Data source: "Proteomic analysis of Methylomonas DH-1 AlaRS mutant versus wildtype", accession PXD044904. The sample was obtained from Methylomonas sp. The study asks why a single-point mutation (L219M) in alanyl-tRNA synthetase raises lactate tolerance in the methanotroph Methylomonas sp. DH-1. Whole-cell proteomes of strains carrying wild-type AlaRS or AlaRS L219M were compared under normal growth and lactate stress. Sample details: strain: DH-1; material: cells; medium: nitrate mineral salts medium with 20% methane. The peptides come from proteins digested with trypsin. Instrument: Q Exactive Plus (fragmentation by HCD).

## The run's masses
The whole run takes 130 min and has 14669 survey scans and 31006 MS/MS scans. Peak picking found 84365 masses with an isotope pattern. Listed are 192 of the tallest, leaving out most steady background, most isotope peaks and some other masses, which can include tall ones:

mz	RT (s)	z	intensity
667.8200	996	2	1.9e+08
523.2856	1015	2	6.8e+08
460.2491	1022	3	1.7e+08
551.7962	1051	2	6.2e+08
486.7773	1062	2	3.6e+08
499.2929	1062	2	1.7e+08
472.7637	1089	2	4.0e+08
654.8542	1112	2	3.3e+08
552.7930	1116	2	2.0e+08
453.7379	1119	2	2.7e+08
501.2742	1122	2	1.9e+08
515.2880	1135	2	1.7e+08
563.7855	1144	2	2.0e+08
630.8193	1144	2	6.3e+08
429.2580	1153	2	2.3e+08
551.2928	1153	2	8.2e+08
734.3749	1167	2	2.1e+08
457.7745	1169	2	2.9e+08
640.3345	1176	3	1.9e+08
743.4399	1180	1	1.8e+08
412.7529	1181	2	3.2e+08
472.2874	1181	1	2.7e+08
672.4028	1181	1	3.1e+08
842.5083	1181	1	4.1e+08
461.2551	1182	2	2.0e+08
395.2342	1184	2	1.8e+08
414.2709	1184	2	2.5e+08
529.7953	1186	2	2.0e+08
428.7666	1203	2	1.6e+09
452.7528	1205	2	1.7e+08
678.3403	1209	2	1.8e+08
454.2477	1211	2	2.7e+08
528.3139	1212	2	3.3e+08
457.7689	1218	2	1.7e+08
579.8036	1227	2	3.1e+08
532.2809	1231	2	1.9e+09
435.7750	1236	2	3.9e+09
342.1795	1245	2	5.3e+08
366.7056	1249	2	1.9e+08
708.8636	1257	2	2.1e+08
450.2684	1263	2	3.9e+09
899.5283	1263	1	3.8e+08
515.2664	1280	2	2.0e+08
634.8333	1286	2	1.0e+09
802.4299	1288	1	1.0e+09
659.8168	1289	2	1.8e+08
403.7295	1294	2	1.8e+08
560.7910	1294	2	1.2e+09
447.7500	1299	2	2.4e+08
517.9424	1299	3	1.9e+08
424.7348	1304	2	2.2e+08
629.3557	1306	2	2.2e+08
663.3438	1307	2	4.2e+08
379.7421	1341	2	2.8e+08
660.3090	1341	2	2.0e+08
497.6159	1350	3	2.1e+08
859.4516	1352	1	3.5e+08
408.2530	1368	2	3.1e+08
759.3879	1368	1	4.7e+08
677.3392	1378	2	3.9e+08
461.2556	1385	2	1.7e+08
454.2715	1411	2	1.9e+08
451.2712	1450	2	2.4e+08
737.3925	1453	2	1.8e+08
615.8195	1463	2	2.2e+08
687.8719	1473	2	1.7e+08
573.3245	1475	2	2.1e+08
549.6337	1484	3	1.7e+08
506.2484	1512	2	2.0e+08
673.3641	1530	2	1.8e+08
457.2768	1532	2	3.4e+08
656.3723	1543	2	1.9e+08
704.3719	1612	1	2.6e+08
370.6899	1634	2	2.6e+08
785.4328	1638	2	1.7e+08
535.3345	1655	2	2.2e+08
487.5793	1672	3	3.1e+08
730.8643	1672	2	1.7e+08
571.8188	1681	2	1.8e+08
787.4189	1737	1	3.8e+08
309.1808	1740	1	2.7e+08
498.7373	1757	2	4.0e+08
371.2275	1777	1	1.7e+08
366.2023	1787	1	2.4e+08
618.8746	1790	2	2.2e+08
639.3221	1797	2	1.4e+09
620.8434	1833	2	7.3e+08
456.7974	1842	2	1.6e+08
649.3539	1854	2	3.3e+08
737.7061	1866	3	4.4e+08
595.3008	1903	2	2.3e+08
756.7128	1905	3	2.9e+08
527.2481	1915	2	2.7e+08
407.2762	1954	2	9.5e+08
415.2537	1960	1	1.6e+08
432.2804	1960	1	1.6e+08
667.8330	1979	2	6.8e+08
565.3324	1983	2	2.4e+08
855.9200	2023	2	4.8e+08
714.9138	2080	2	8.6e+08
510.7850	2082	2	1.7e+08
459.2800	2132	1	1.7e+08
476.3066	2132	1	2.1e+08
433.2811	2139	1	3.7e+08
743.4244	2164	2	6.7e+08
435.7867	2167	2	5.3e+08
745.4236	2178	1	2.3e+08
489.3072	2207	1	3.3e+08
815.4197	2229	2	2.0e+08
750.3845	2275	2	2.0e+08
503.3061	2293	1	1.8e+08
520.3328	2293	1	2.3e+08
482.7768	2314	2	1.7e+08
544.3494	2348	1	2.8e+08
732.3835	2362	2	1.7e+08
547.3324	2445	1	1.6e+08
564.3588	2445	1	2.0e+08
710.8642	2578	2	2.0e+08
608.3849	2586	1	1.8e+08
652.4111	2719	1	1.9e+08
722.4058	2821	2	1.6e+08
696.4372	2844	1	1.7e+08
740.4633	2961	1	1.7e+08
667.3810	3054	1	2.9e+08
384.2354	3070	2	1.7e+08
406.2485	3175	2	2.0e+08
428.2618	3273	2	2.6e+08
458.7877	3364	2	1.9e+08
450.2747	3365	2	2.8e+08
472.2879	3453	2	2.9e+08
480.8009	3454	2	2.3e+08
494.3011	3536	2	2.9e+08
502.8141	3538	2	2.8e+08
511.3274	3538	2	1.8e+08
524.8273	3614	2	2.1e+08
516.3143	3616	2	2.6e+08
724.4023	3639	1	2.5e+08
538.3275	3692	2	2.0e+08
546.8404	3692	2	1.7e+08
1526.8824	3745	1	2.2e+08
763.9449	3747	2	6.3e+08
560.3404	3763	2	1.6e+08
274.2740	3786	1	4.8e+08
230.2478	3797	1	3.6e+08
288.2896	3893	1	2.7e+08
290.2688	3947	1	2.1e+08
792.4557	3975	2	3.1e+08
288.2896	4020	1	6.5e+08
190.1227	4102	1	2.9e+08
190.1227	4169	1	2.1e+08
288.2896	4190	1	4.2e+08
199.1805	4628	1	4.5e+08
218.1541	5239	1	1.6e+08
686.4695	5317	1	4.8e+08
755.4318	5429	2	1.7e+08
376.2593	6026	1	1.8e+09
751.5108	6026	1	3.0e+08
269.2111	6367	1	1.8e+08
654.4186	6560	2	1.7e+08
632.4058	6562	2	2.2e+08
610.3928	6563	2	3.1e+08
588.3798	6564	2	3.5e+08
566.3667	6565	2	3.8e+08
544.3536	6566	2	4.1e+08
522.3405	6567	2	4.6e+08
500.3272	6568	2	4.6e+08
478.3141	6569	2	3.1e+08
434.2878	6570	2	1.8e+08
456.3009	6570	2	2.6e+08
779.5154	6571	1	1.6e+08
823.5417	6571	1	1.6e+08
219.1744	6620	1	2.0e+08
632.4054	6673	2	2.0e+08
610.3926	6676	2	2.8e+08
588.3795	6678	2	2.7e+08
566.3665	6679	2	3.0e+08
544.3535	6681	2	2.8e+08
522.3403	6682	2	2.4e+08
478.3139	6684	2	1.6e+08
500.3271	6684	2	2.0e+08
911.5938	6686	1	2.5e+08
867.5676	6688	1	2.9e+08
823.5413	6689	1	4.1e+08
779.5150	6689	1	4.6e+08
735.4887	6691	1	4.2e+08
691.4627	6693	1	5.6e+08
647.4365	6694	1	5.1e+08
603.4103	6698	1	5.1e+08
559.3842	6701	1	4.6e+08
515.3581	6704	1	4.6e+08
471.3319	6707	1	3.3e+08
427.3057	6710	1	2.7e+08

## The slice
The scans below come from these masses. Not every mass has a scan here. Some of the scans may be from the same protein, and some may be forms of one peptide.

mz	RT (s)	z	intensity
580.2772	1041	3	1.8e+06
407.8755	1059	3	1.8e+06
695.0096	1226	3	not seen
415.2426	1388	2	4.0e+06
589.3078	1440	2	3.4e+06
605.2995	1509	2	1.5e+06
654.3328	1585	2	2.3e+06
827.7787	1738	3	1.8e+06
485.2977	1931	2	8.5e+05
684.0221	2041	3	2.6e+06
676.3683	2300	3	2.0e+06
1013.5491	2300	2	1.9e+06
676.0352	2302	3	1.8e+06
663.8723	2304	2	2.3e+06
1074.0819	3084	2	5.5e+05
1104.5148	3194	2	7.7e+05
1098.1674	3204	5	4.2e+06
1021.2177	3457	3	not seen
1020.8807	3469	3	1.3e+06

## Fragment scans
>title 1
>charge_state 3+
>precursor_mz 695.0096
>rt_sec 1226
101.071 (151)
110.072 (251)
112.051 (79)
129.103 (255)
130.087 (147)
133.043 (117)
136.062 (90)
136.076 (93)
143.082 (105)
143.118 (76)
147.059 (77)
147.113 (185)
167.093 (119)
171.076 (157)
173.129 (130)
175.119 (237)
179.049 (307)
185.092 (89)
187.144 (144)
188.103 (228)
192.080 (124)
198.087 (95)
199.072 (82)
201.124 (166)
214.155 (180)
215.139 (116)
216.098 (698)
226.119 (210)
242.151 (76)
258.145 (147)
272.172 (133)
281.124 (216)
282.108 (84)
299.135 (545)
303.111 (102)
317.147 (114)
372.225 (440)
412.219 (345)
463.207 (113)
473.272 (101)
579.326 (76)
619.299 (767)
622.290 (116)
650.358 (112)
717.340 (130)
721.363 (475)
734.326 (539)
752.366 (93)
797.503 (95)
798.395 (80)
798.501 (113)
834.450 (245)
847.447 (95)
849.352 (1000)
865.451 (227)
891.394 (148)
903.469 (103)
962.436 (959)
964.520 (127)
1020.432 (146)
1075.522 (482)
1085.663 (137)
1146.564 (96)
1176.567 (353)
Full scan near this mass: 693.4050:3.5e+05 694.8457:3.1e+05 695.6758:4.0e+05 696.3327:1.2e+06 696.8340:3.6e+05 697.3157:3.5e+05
Proposed peptides: unassigned

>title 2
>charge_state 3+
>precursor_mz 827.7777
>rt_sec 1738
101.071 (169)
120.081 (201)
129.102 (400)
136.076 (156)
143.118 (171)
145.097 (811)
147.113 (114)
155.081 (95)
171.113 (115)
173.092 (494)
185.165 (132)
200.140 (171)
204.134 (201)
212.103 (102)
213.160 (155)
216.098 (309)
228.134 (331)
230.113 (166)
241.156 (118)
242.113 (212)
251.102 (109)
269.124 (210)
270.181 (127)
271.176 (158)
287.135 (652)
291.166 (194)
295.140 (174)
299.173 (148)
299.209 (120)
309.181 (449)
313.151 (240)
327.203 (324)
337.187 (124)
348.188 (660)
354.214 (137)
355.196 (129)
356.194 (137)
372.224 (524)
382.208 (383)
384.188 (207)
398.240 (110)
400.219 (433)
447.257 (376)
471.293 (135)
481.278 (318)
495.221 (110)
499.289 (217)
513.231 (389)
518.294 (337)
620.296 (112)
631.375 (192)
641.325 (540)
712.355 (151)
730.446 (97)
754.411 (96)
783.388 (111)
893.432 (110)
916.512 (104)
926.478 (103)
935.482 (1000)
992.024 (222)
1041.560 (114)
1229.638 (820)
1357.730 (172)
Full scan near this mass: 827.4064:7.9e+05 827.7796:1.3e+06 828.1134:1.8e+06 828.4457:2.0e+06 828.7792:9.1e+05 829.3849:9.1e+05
Proposed peptides:
* TAGGIVLPGSAAEKPSEGEVLAVGSGK 0.99
Peak annotations:
  129.102 y1-H2O
  143.118 internal GI-CO
  145.097 a2
  147.113 y1
  155.081 b2-H2O
  171.113 internal GI
  173.092 b2
  185.165 internal IV-CO
  204.134 y2
  212.103 b3-H2O
  213.160 internal IV
  216.098 internal GSA
  228.134 internal GGI
  230.113 b3
  242.113 internal PGS
  269.124 b4-H2O
  270.181 internal GIV
  287.135 b4
  291.166 y3
  299.173 internal AGGI
  313.151 internal PGSA
  327.203 internal GGIV
  337.187 internal EKP-H2O
  348.188 y4
  355.196 internal EKP
  372.224 a5
  382.208 b5-H2O
  384.188 internal PGSAA
  400.219 b5
  447.257 y5
  471.293 a6
  481.278 b6-H2O
  499.289 b6
  513.231 internal PGSAAE
  518.294 y6
  631.375 y7
  730.446 y8
  916.512 y10
  926.478 y20-H2O++
  935.482 y20++
  992.024 y21++
  1041.560 y22++
  1229.638 y13
  1357.730 y14

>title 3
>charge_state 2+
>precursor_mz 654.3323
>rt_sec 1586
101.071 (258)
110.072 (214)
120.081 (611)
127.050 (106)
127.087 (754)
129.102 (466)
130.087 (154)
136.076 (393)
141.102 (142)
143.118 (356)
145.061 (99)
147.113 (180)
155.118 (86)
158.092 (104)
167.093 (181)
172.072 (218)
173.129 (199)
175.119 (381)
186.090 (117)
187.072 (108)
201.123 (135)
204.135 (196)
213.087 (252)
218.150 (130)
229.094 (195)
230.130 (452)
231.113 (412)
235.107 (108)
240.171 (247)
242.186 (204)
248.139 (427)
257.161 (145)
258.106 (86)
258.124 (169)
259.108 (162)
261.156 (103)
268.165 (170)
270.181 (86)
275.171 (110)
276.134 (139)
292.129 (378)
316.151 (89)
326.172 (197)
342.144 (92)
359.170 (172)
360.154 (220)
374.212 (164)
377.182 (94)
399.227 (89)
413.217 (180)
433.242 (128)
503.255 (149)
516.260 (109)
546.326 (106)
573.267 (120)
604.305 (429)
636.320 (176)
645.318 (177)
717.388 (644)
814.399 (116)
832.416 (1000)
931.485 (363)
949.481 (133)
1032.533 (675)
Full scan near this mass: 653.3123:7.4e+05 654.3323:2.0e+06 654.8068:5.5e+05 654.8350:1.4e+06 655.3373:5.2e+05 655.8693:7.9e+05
Proposed peptides:
* QFTVDLTEQAR 0.99
Peak annotations:
  101.071 a1
  120.081 immonium F
  158.092 y1-NH3
  173.129 internal TV-CO
  175.119 y1
  201.123 internal TV
  248.139 a2
  258.124 b2-H2O
  259.108 b2-NH3
  276.134 b2
  316.151 internal TVD
  359.170 b3-H2O
  360.154 b3-NH3
  374.212 y3
  377.182 b3
  503.255 y4
  573.267 b5-H2O
  604.305 y5
  717.388 y6
  814.399 y7-H2O
  832.416 y7
  931.485 y8
  1032.533 y9

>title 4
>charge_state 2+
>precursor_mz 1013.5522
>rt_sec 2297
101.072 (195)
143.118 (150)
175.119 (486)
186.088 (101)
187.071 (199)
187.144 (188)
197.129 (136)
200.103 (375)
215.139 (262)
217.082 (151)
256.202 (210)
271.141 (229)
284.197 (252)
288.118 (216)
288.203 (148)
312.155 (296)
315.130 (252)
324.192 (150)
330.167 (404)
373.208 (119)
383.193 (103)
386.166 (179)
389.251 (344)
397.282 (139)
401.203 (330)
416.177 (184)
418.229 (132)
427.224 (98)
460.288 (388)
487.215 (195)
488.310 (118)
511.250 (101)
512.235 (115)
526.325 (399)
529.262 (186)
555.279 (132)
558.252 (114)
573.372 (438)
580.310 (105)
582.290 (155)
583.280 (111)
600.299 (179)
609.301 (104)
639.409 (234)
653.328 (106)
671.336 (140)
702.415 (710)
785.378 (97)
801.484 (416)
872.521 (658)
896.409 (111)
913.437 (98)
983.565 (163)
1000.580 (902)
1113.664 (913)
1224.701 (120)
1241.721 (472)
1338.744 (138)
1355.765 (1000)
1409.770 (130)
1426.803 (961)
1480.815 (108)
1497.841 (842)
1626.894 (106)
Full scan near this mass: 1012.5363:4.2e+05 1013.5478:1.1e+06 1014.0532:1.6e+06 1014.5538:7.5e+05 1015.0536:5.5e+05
Proposed peptides:
* LTDAQAANQLQAVELATLR 0.99
Peak annotations:
  101.072 immonium Q
  175.119 y1
  186.088 internal AN
  187.071 internal DA
  187.144 a2
  197.129 b2-H2O
  200.103 internal AQ
  215.139 b2
  217.082 internal TD
  271.141 internal AQA
  288.118 internal TDA
  288.203 y2
  312.155 b3-H2O
  315.130 internal DAQ
  330.167 b3
  373.208 a4
  383.193 b4-H2O
  386.166 internal DAQA
  389.251 y3
  401.203 b4
  416.177 internal TDAQ
  460.288 y4
  511.250 b5-H2O
  512.235 b5-NH3
  529.262 b5
  573.372 y5
  582.290 b6-H2O
  600.299 b6
  653.328 b7-H2O
  671.336 b7
  702.415 y6
  785.378 b8
  801.484 y7
  872.521 y8
  896.409 b9-NH3
  913.437 b9
  1000.580 y9
  1113.664 y10
  1224.701 y11-NH3
  1241.721 y11
  1338.744 y12-NH3
  1355.765 y12
  1409.770 y13-NH3
  1426.803 y13
  1480.815 y14-NH3
  1497.841 y14

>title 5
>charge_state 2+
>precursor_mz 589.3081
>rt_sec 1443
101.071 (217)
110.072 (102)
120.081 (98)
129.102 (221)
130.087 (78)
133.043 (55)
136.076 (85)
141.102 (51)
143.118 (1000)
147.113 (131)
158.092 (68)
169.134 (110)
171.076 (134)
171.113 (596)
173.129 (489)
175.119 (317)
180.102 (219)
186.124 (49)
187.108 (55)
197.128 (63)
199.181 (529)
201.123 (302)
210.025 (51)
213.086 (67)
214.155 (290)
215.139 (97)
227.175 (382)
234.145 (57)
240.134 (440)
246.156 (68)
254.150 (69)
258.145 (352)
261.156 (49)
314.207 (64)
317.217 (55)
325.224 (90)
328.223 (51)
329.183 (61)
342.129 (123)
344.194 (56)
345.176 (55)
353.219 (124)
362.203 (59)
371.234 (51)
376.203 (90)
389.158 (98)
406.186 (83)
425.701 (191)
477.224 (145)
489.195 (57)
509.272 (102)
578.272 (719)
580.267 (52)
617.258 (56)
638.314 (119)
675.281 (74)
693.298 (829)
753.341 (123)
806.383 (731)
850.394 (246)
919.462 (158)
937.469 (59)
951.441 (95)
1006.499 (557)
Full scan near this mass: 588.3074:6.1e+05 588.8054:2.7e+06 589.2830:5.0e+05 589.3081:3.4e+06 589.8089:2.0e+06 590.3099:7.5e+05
Proposed peptides:
* AVSLLDTAC(+57.02)AR with an M+1 precursor 0.99
Peak annotations:
  133.043 immonium C(cam)
  143.118 a2
  158.092 y1-NH3
  171.113 b2
  173.129 internal SL-CO
  175.119 y1
  187.108 internal VS
  199.181 internal LL-CO
  201.123 internal SL
  227.175 internal LL
  240.134 b3-H2O
  246.156 y2
  258.145 b3
  314.207 internal SLL
  353.219 b4-H2O
  389.158 y3-NH3
  406.186 y3
  477.224 y4
  578.272 y5
  675.281 y6-H2O
  693.298 y6
  806.383 y7
  919.462 y8
  1006.499 y9

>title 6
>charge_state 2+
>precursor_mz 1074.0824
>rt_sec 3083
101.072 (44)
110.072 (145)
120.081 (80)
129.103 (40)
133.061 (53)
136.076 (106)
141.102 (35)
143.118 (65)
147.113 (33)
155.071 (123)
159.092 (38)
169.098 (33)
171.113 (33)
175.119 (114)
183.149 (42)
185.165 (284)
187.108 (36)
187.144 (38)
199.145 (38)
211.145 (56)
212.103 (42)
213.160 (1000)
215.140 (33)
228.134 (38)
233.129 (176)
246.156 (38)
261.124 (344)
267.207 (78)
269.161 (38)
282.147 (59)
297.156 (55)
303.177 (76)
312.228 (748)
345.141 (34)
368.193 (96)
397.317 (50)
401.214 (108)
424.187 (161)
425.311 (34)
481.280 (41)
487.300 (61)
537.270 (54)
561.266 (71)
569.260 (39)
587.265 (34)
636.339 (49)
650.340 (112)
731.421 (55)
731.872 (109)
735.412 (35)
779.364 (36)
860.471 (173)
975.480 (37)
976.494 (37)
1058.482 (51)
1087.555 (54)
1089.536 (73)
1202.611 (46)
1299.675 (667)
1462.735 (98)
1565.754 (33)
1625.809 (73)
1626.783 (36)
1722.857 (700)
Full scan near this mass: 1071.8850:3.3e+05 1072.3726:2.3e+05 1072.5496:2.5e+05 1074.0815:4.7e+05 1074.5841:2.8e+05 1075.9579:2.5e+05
Proposed peptides:
* LVVIPYYPLNDEMIGAIAR 0.99
Peak annotations:
  136.076 immonium Y
  143.118 internal IG-CO
  171.113 internal IG
  175.119 y1
  183.149 internal IP-CO
  185.165 a2
  199.145 internal VV
  211.145 internal IP
  213.160 b2
  228.134 internal LN
  233.129 internal PY-CO
  246.156 y2
  261.124 internal PY
  312.228 b3
  397.317 a4
  424.187 internal PYY
  425.311 b4
  487.300 y5
  537.270 internal IPYY
  569.260 internal PLNDE
  650.340 y12++
  731.421 y7
  731.872 y13++
  860.471 y8
  1089.536 y10
  1202.611 y11
  1299.675 y12
  1462.735 y13
  1625.809 y14
  1722.857 y15

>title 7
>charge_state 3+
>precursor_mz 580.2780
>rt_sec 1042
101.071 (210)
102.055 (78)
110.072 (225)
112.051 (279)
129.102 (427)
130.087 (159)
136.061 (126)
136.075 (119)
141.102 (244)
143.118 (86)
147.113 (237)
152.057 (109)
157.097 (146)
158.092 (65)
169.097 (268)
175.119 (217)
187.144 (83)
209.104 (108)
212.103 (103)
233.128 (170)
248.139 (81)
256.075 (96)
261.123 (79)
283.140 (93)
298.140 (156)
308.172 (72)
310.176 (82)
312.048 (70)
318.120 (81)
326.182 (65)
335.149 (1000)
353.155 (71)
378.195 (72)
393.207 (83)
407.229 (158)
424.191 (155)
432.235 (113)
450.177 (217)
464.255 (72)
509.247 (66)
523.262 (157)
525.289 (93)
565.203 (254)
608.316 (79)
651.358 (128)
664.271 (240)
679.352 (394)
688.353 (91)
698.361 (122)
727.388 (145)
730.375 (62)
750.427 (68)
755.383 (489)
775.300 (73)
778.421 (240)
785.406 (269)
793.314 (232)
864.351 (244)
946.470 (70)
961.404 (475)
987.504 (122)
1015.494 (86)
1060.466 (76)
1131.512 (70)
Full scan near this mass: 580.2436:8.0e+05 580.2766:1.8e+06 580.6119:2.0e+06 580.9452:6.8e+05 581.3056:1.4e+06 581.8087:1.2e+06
Proposed peptides:
* VGVSQHAVPAEVDDC(+57.02)R 0.99
Peak annotations:
  101.071 immonium Q
  102.055 immonium E
  110.072 immonium H
  129.102 a2
  141.102 internal PA-CO
  157.097 b2
  158.092 y1-NH3
  169.097 internal PA
  175.119 y1
  209.104 internal HA
  298.140 internal PAE
  308.172 internal HAV
  318.120 y2-NH3
  335.149 y2
  353.155 internal SQH
  424.191 internal SQHA
  450.177 y3
  565.203 y4
  608.316 b6
  651.358 a7
  664.271 y5
  679.352 b7
  750.427 a8
  775.300 y6-H2O
  778.421 b8
  793.314 y6
  864.351 y7
  961.404 y8
  1060.466 y9
  1131.512 y10

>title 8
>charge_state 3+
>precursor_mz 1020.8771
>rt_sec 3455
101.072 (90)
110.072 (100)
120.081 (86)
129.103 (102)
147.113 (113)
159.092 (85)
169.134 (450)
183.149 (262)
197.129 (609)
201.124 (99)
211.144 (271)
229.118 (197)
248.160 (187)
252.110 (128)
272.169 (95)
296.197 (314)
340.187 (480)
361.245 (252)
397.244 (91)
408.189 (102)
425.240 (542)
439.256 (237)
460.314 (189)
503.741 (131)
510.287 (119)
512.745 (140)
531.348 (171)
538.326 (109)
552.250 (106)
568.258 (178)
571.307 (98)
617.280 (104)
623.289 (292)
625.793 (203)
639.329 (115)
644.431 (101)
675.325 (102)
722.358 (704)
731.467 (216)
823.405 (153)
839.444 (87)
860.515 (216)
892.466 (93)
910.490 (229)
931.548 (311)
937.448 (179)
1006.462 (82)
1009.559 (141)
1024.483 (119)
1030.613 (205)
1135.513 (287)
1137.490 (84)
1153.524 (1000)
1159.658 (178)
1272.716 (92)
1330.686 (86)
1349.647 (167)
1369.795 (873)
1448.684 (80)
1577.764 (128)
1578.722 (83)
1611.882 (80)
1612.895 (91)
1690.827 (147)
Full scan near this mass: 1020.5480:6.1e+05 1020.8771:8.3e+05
Proposed peptides:
* HNATQAVTNSEPVVELPLEVAESLAVLTK with an M+1 precursor 0.99
Peak annotations:
  101.072 immonium Q
  110.072 immonium H
  129.103 y1-H2O
  147.113 y1
  169.134 internal PV-CO
  183.149 internal LP-CO
  197.129 internal PV
  201.124 internal VT
  211.144 internal LP
  229.118 internal VE
  248.160 y2
  252.110 b2
  296.197 internal PVV
  340.187 internal ELP
  361.245 y3
  425.240 internal EPVV
  439.256 internal VELP
  460.314 y4
  503.741 b10-H2O++
  512.745 b10++
  531.348 y5
  538.326 internal PVVEL
  552.250 b5
  568.258 b11-H2O++
  617.280 b12-NH3++
  623.289 b6
  625.793 b12++
  644.431 y6
  675.325 b13++
  722.358 b7
  731.467 y7
  823.405 b8
  860.515 y8
  931.548 y9
  937.448 b9
  1006.462 b10-H2O
  1024.483 b10
  1030.613 y10
  1135.513 b11-H2O
  1153.524 b11
  1159.658 y11
  1349.647 b13
  1369.795 y13
  1577.764 b15
  1690.827 b16

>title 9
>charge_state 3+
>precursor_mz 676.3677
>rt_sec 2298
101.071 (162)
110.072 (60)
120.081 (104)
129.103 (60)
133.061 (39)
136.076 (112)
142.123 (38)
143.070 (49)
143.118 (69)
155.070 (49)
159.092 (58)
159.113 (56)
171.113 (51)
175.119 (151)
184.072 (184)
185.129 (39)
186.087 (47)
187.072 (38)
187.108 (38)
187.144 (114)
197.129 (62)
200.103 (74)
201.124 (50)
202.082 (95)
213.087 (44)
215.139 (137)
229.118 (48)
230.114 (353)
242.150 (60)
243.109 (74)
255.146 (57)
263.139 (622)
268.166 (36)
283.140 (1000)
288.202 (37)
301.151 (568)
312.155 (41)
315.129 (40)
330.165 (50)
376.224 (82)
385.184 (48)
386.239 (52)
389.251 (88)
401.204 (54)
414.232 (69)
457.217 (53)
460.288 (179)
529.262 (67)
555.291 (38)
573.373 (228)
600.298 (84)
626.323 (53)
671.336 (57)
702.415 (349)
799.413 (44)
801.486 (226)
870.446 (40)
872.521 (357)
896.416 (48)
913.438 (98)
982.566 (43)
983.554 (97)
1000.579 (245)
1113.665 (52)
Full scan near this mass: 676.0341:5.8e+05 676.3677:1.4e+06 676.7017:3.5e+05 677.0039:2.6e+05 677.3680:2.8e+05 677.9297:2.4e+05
Proposed peptides:
* LTDAQAANQLQAVELATLR with an M+1 precursor 0.99
Peak annotations:
  101.071 immonium Q
  175.119 y1
  187.144 a2
  197.129 b2-H2O
  215.139 b2
  288.202 y2
  312.155 b3-H2O
  315.129 internal DAQ
  330.165 b3
  385.184 internal QAAN
  389.251 y3
  401.204 b4
  460.288 y4
  529.262 b5
  573.373 y5
  600.298 b6
  671.336 b7
  702.415 y6
  801.486 y7
  872.521 y8
  896.416 b9-NH3
  913.438 b9
  982.566 y9-H2O
  983.554 y9-NH3
  1000.579 y9
  1113.665 y10

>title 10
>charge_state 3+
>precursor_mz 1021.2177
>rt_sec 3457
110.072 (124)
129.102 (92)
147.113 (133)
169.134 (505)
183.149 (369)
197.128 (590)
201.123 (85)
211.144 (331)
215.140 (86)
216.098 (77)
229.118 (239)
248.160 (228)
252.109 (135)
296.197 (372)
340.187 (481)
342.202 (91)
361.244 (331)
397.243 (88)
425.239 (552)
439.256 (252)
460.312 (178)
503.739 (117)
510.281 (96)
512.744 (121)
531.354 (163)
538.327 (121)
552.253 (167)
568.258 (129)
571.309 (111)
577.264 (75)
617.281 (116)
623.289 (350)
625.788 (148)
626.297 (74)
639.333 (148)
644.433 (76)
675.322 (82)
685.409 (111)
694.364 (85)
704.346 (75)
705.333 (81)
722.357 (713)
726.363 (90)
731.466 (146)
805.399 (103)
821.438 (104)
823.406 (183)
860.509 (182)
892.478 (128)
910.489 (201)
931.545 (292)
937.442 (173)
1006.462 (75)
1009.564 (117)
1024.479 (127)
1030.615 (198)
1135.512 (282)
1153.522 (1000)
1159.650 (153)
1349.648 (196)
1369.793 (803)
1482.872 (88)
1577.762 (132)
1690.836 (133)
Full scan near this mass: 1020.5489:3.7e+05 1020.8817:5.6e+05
Proposed peptides:
* HNATQAVTNSEPVVELPLEVAESLAVLTK with an M+2 precursor 0.99
Peak annotations:
  110.072 immonium H
  129.102 y1-H2O
  147.113 y1
  169.134 internal PV-CO
  183.149 internal LP-CO
  197.128 internal PV
  201.123 internal VT
  211.144 internal LP
  215.140 internal LT
  216.098 internal TN
  229.118 internal VE
  248.160 y2
  252.109 b2
  296.197 internal PVV
  340.187 internal ELP
  342.202 internal VEL
  361.244 y3
  425.239 internal EPVV
  439.256 internal VELP
  460.312 y4
  503.739 b10-H2O++
  512.744 b10++
  531.354 y5
  538.327 internal PVVEL
  552.253 b5
  568.258 b11-H2O++
  577.264 b11++
  617.281 b12-NH3++
  623.289 b6
  625.788 b12++
  639.333 internal PLEVAE
  644.433 y6
  675.322 b13++
  694.364 a7
  704.346 b7-H2O
  705.333 b7-NH3
  722.357 b7
  731.466 y7
  805.399 b8-H2O
  823.406 b8
  860.509 y8
  931.545 y9
  937.442 b9
  1006.462 b10-H2O
  1024.479 b10
  1030.615 y10
  1135.512 b11-H2O
  1153.522 b11
  1159.650 y11
  1349.648 b13
  1369.793 y13
  1482.872 y14
  1577.762 b15
  1690.836 b16

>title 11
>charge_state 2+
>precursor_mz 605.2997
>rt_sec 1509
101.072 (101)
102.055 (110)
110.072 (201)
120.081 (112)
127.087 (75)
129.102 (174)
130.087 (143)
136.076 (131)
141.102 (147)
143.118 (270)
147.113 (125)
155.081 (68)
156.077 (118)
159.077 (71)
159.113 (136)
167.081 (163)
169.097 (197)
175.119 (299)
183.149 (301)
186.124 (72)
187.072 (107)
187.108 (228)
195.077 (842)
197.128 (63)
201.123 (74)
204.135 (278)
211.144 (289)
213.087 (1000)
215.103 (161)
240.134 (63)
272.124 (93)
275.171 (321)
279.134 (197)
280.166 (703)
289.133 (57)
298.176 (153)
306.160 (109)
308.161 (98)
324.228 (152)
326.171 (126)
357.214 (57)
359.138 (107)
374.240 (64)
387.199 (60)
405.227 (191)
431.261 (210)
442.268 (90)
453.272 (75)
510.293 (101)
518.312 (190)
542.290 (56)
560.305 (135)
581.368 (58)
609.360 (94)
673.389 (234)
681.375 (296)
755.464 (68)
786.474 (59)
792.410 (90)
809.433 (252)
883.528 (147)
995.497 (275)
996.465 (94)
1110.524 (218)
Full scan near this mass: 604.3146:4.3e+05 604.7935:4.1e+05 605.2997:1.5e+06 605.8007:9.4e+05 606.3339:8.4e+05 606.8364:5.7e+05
Proposed peptides:
* VDGEQYIVMR 0.99
Peak annotations:
  101.072 immonium Q
  102.055 immonium E
  136.076 immonium Y
  175.119 y1
  187.108 a2
  215.103 b2
  272.124 b3
  289.133 y2-NH3
  306.160 y2
  405.227 y3
  518.312 y4
  681.375 y5
  792.410 y6-NH3
  809.433 y6
  995.497 y8
  1110.524 y9

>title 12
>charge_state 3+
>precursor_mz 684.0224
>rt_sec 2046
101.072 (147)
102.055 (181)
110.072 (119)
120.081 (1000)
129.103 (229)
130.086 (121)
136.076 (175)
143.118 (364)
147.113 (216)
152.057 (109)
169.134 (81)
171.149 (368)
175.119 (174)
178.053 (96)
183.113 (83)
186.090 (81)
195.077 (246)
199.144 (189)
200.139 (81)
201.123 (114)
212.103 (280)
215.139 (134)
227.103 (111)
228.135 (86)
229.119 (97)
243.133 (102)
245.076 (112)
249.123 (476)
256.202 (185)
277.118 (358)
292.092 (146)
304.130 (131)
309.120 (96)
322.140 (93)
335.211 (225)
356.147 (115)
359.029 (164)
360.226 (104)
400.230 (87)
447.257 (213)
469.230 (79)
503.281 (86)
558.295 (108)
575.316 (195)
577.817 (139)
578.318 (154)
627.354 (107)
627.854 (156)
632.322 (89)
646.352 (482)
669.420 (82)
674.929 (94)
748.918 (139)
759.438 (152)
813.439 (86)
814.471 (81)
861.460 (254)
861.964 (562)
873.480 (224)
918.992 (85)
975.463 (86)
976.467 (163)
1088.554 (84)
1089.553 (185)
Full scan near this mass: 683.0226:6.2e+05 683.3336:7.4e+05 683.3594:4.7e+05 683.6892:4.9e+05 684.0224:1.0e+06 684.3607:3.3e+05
Proposed peptides:
* NPN(+0.98)PEELVLAADDLRPQR with an M+2 precursor 0.75
* NPNPEELVLAADDLRPQR with an M+3 precursor 0.05
* other 0.20
Peak annotations, assuming the first:
  101.072 immonium Q
  102.055 immonium E
  175.119 y1
  195.077 b2-NH3
  212.103 b2
  309.120 b3-H2O
  335.211 y5++
  400.230 y3
  577.817 y10++
  578.318 y10++ M+1
  627.354 y11++
  627.854 y11++ M+1
  669.420 y5
  861.460 y15++
  861.964 y15++ M+1

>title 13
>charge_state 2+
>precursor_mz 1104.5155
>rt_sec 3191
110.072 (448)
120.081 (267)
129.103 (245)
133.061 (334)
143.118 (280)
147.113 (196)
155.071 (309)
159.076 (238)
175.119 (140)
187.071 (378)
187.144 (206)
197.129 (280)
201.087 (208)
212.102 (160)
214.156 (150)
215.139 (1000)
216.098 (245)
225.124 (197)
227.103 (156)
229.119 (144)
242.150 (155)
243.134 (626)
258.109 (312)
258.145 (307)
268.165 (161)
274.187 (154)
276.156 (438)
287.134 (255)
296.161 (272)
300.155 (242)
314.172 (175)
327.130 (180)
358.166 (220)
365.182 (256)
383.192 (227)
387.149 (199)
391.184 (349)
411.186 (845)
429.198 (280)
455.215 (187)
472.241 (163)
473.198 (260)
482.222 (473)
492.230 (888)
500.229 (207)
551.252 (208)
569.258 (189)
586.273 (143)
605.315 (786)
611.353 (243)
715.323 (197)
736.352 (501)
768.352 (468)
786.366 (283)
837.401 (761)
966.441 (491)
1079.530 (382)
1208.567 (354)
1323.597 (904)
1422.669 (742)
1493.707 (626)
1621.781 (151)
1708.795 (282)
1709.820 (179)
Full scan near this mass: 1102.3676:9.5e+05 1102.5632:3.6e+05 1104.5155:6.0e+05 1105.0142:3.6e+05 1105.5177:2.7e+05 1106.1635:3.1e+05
Proposed peptides:
* ELADASQAVDELETMLTDEK 0.99
Peak annotations:
  129.103 y1-H2O
  147.113 y1
  159.076 internal AS
  187.071 internal AD
  215.139 a2
  216.098 internal SQ
  225.124 b2-H2O
  243.134 b2
  258.109 internal ADA
  258.145 y2-H2O
  276.156 y2
  287.134 internal ASQ
  296.161 b3-H2O
  300.155 internal LAD
  314.172 b3
  391.184 y3
  411.186 b4-H2O
  429.198 b4
  472.241 a5
  482.222 b5-H2O
  492.230 y4
  500.229 b5
  569.258 b6-H2O
  605.315 y5
  715.323 b7
  736.352 y6
  768.352 b8-H2O
  786.366 b8
  837.401 y7
  966.441 y8
  1079.530 y9
  1208.567 y10
  1323.597 y11
  1422.669 y12
  1493.707 y13
  1708.795 y15

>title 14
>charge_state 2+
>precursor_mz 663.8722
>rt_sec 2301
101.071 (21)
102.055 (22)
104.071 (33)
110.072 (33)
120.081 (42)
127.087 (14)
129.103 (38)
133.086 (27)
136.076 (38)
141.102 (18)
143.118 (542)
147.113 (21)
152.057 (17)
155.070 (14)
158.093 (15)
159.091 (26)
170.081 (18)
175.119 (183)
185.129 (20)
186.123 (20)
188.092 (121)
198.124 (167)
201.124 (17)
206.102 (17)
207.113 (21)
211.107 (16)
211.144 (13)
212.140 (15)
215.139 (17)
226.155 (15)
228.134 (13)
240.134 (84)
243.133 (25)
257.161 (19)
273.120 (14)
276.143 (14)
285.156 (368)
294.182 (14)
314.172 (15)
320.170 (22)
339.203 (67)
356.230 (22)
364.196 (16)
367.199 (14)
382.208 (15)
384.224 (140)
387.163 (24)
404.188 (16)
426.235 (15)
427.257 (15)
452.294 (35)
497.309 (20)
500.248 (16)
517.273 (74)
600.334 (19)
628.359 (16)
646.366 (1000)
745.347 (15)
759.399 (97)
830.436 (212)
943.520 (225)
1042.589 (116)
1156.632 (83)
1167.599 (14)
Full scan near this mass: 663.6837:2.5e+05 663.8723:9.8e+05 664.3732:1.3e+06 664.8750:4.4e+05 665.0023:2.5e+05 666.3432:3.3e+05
Proposed peptides:
* (+57.02)-INVLALELNDR 0.90
Peak annotations:
  102.055 immonium E
  143.118 a1
  158.093 y1-NH3
  175.119 y1
  185.129 internal LA
  215.139 internal LE-CO
  228.134 internal LN
  243.133 internal LE
  257.161 a2
  273.120 y2-NH3
  285.156 b2
  314.172 internal ALE
  356.230 a3
  367.199 b3-NH3
  384.224 b3
  387.163 y3-NH3
  404.188 y3
  427.257 internal LALE
  497.309 b4
  500.248 y4-NH3
  517.273 y4
  759.399 y6
  830.436 y7
  943.520 y8
  1042.589 y9
  1156.632 y10

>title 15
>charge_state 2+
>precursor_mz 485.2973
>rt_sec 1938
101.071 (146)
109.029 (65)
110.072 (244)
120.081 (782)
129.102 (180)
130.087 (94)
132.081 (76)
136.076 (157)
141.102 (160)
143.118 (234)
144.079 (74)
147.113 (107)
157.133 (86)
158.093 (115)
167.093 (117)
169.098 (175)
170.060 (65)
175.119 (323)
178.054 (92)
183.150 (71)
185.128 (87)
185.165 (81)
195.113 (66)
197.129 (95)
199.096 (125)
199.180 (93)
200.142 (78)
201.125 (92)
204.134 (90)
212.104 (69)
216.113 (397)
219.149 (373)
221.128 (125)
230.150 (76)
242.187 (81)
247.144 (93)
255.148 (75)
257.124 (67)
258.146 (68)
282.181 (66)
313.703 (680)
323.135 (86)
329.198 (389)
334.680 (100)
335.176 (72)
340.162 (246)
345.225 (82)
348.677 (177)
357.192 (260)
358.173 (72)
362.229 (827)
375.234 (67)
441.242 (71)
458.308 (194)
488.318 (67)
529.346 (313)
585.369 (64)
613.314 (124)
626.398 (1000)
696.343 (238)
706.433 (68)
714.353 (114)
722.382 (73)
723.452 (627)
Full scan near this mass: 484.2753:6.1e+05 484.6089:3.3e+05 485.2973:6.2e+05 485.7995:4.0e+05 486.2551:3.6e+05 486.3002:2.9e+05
Proposed peptides:
* VFPPALLGR 0.99
Peak annotations:
  120.081 immonium F
  141.102 internal PA-CO
  157.133 internal AL-CO
  158.093 y1-NH3
  169.098 internal PA
  175.119 y1
  185.128 internal AL
  195.113 internal PP
  219.149 a2
  247.144 b2
  282.181 internal PAL
  313.703 y6++
  345.225 y3
  362.229 y7++
  458.308 y4
  529.346 y5
  626.398 y6
  723.452 y7

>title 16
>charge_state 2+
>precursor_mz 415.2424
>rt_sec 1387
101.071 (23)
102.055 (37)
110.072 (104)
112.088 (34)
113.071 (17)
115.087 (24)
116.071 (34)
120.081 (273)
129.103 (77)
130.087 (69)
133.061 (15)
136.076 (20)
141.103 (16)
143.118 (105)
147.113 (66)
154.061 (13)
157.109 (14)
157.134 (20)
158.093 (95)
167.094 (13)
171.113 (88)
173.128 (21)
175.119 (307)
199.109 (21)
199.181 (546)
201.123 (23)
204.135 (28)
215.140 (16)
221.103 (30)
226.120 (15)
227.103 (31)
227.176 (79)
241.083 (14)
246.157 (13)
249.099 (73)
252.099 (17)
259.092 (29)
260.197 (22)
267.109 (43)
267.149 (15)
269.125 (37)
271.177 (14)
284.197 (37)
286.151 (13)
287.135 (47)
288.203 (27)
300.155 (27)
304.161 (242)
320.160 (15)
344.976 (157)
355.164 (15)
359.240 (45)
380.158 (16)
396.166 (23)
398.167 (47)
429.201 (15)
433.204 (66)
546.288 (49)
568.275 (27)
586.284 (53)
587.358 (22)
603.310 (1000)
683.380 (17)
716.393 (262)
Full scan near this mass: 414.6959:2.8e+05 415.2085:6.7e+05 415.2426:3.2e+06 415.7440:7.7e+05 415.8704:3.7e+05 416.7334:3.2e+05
Proposed peptides:
* LLGLEER 0.95
Peak annotations:
  102.055 immonium E
  112.088 immonium R-NH3
  143.118 internal LG-CO
  157.109 y1-H2O
  158.093 y1-NH3
  171.113 internal LG
  175.119 y1
  199.181 a2
  227.176 b2
  241.083 internal EE-H2O
  259.092 internal EE
  284.197 b3
  286.151 y2-H2O
  287.135 y2-NH3
  300.155 internal GLE
  304.161 y2
  429.201 internal GLEE
  433.204 y3
  546.288 y4
  586.284 y5-NH3
  603.310 y5
  716.393 y6

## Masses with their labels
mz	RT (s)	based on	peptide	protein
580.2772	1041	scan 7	VGVSQHAVPAEVDDC(+57.02)R	ClpV1 family T6SS ATPase (A0AA91DDM2)
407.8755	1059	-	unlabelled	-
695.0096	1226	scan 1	unlabelled	-
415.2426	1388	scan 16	LLGLEER	ClpV1 family T6SS ATPase (A0AA91DDM2)
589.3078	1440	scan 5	AVSLLDTAC(+57.02)AR with an M+1 precursor	ClpV1 family T6SS ATPase (A0AA91DDM2)
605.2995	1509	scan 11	VDGEQYIVMR	groES
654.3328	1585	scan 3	QFTVDLTEQAR	ClpV1 family T6SS ATPase (A0AA91DDM2)
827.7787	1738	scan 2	TAGGIVLPGSAAEKPSEGEVLAVGSGK	groES
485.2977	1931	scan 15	VFPPALLGR	ClpV1 family T6SS ATPase (A0AA91DDM2)
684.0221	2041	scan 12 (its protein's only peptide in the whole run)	NPN(+0.98)PEELVLAADDLRPQR with an M+2 precursor (uncertain)	TonB-dependent receptor (A0A177NEA3), if the peptide is right (rests on one peptide)
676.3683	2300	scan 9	LTDAQAANQLQAVELATLR with an M+1 precursor	Kfra protein (A0AA91DBQ0)
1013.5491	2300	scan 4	LTDAQAANQLQAVELATLR	Kfra protein (A0AA91DBQ0)
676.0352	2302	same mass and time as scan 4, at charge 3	LTDAQAANQLQAVELATLR	Kfra protein (A0AA91DBQ0)
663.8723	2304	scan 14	(+57.02)-INVLALELNDR	Kfra protein (A0AA91DBQ0)
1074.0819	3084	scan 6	LVVIPYYPLNDEMIGAIAR	ClpV1 family T6SS ATPase (A0AA91DDM2)
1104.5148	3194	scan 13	ELADASQAVDELETMLTDEK	Kfra protein (A0AA91DBQ0)
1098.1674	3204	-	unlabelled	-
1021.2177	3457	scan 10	HNATQAVTNSEPVVELPLEVAESLAVLTK with an M+2 precursor	Kfra protein (A0AA91DBQ0)
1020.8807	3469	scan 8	HNATQAVTNSEPVVELPLEVAESLAVLTK with an M+1 precursor	Kfra protein (A0AA91DBQ0)

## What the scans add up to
- Scans 2 and 11: 2 peptides of Co-chaperonin GroES (groES, A0A177M790, Methylomonas methanica). These scans cover residues 21-47 and 77-86 of its 95 residues.
- Scans 3, 5, 6, 7, 15 and 16: 6 peptides of ClpV1 family T6SS ATPase (A1356_09565, A0AA91DDM2, Methylomonas koyamae). These scans cover residues 194-204, 421-447, 488-494 and 785-812 of its 896 residues.
- Scans 4, 8, 9, 10, 13 and 14: 4 peptides of Kfra protein (A1356_16000, A0AA91DBQ0, Methylomonas koyamae). These scans cover residues 59-87, 93-103, 129-148 and 158-176 of its 301 residues.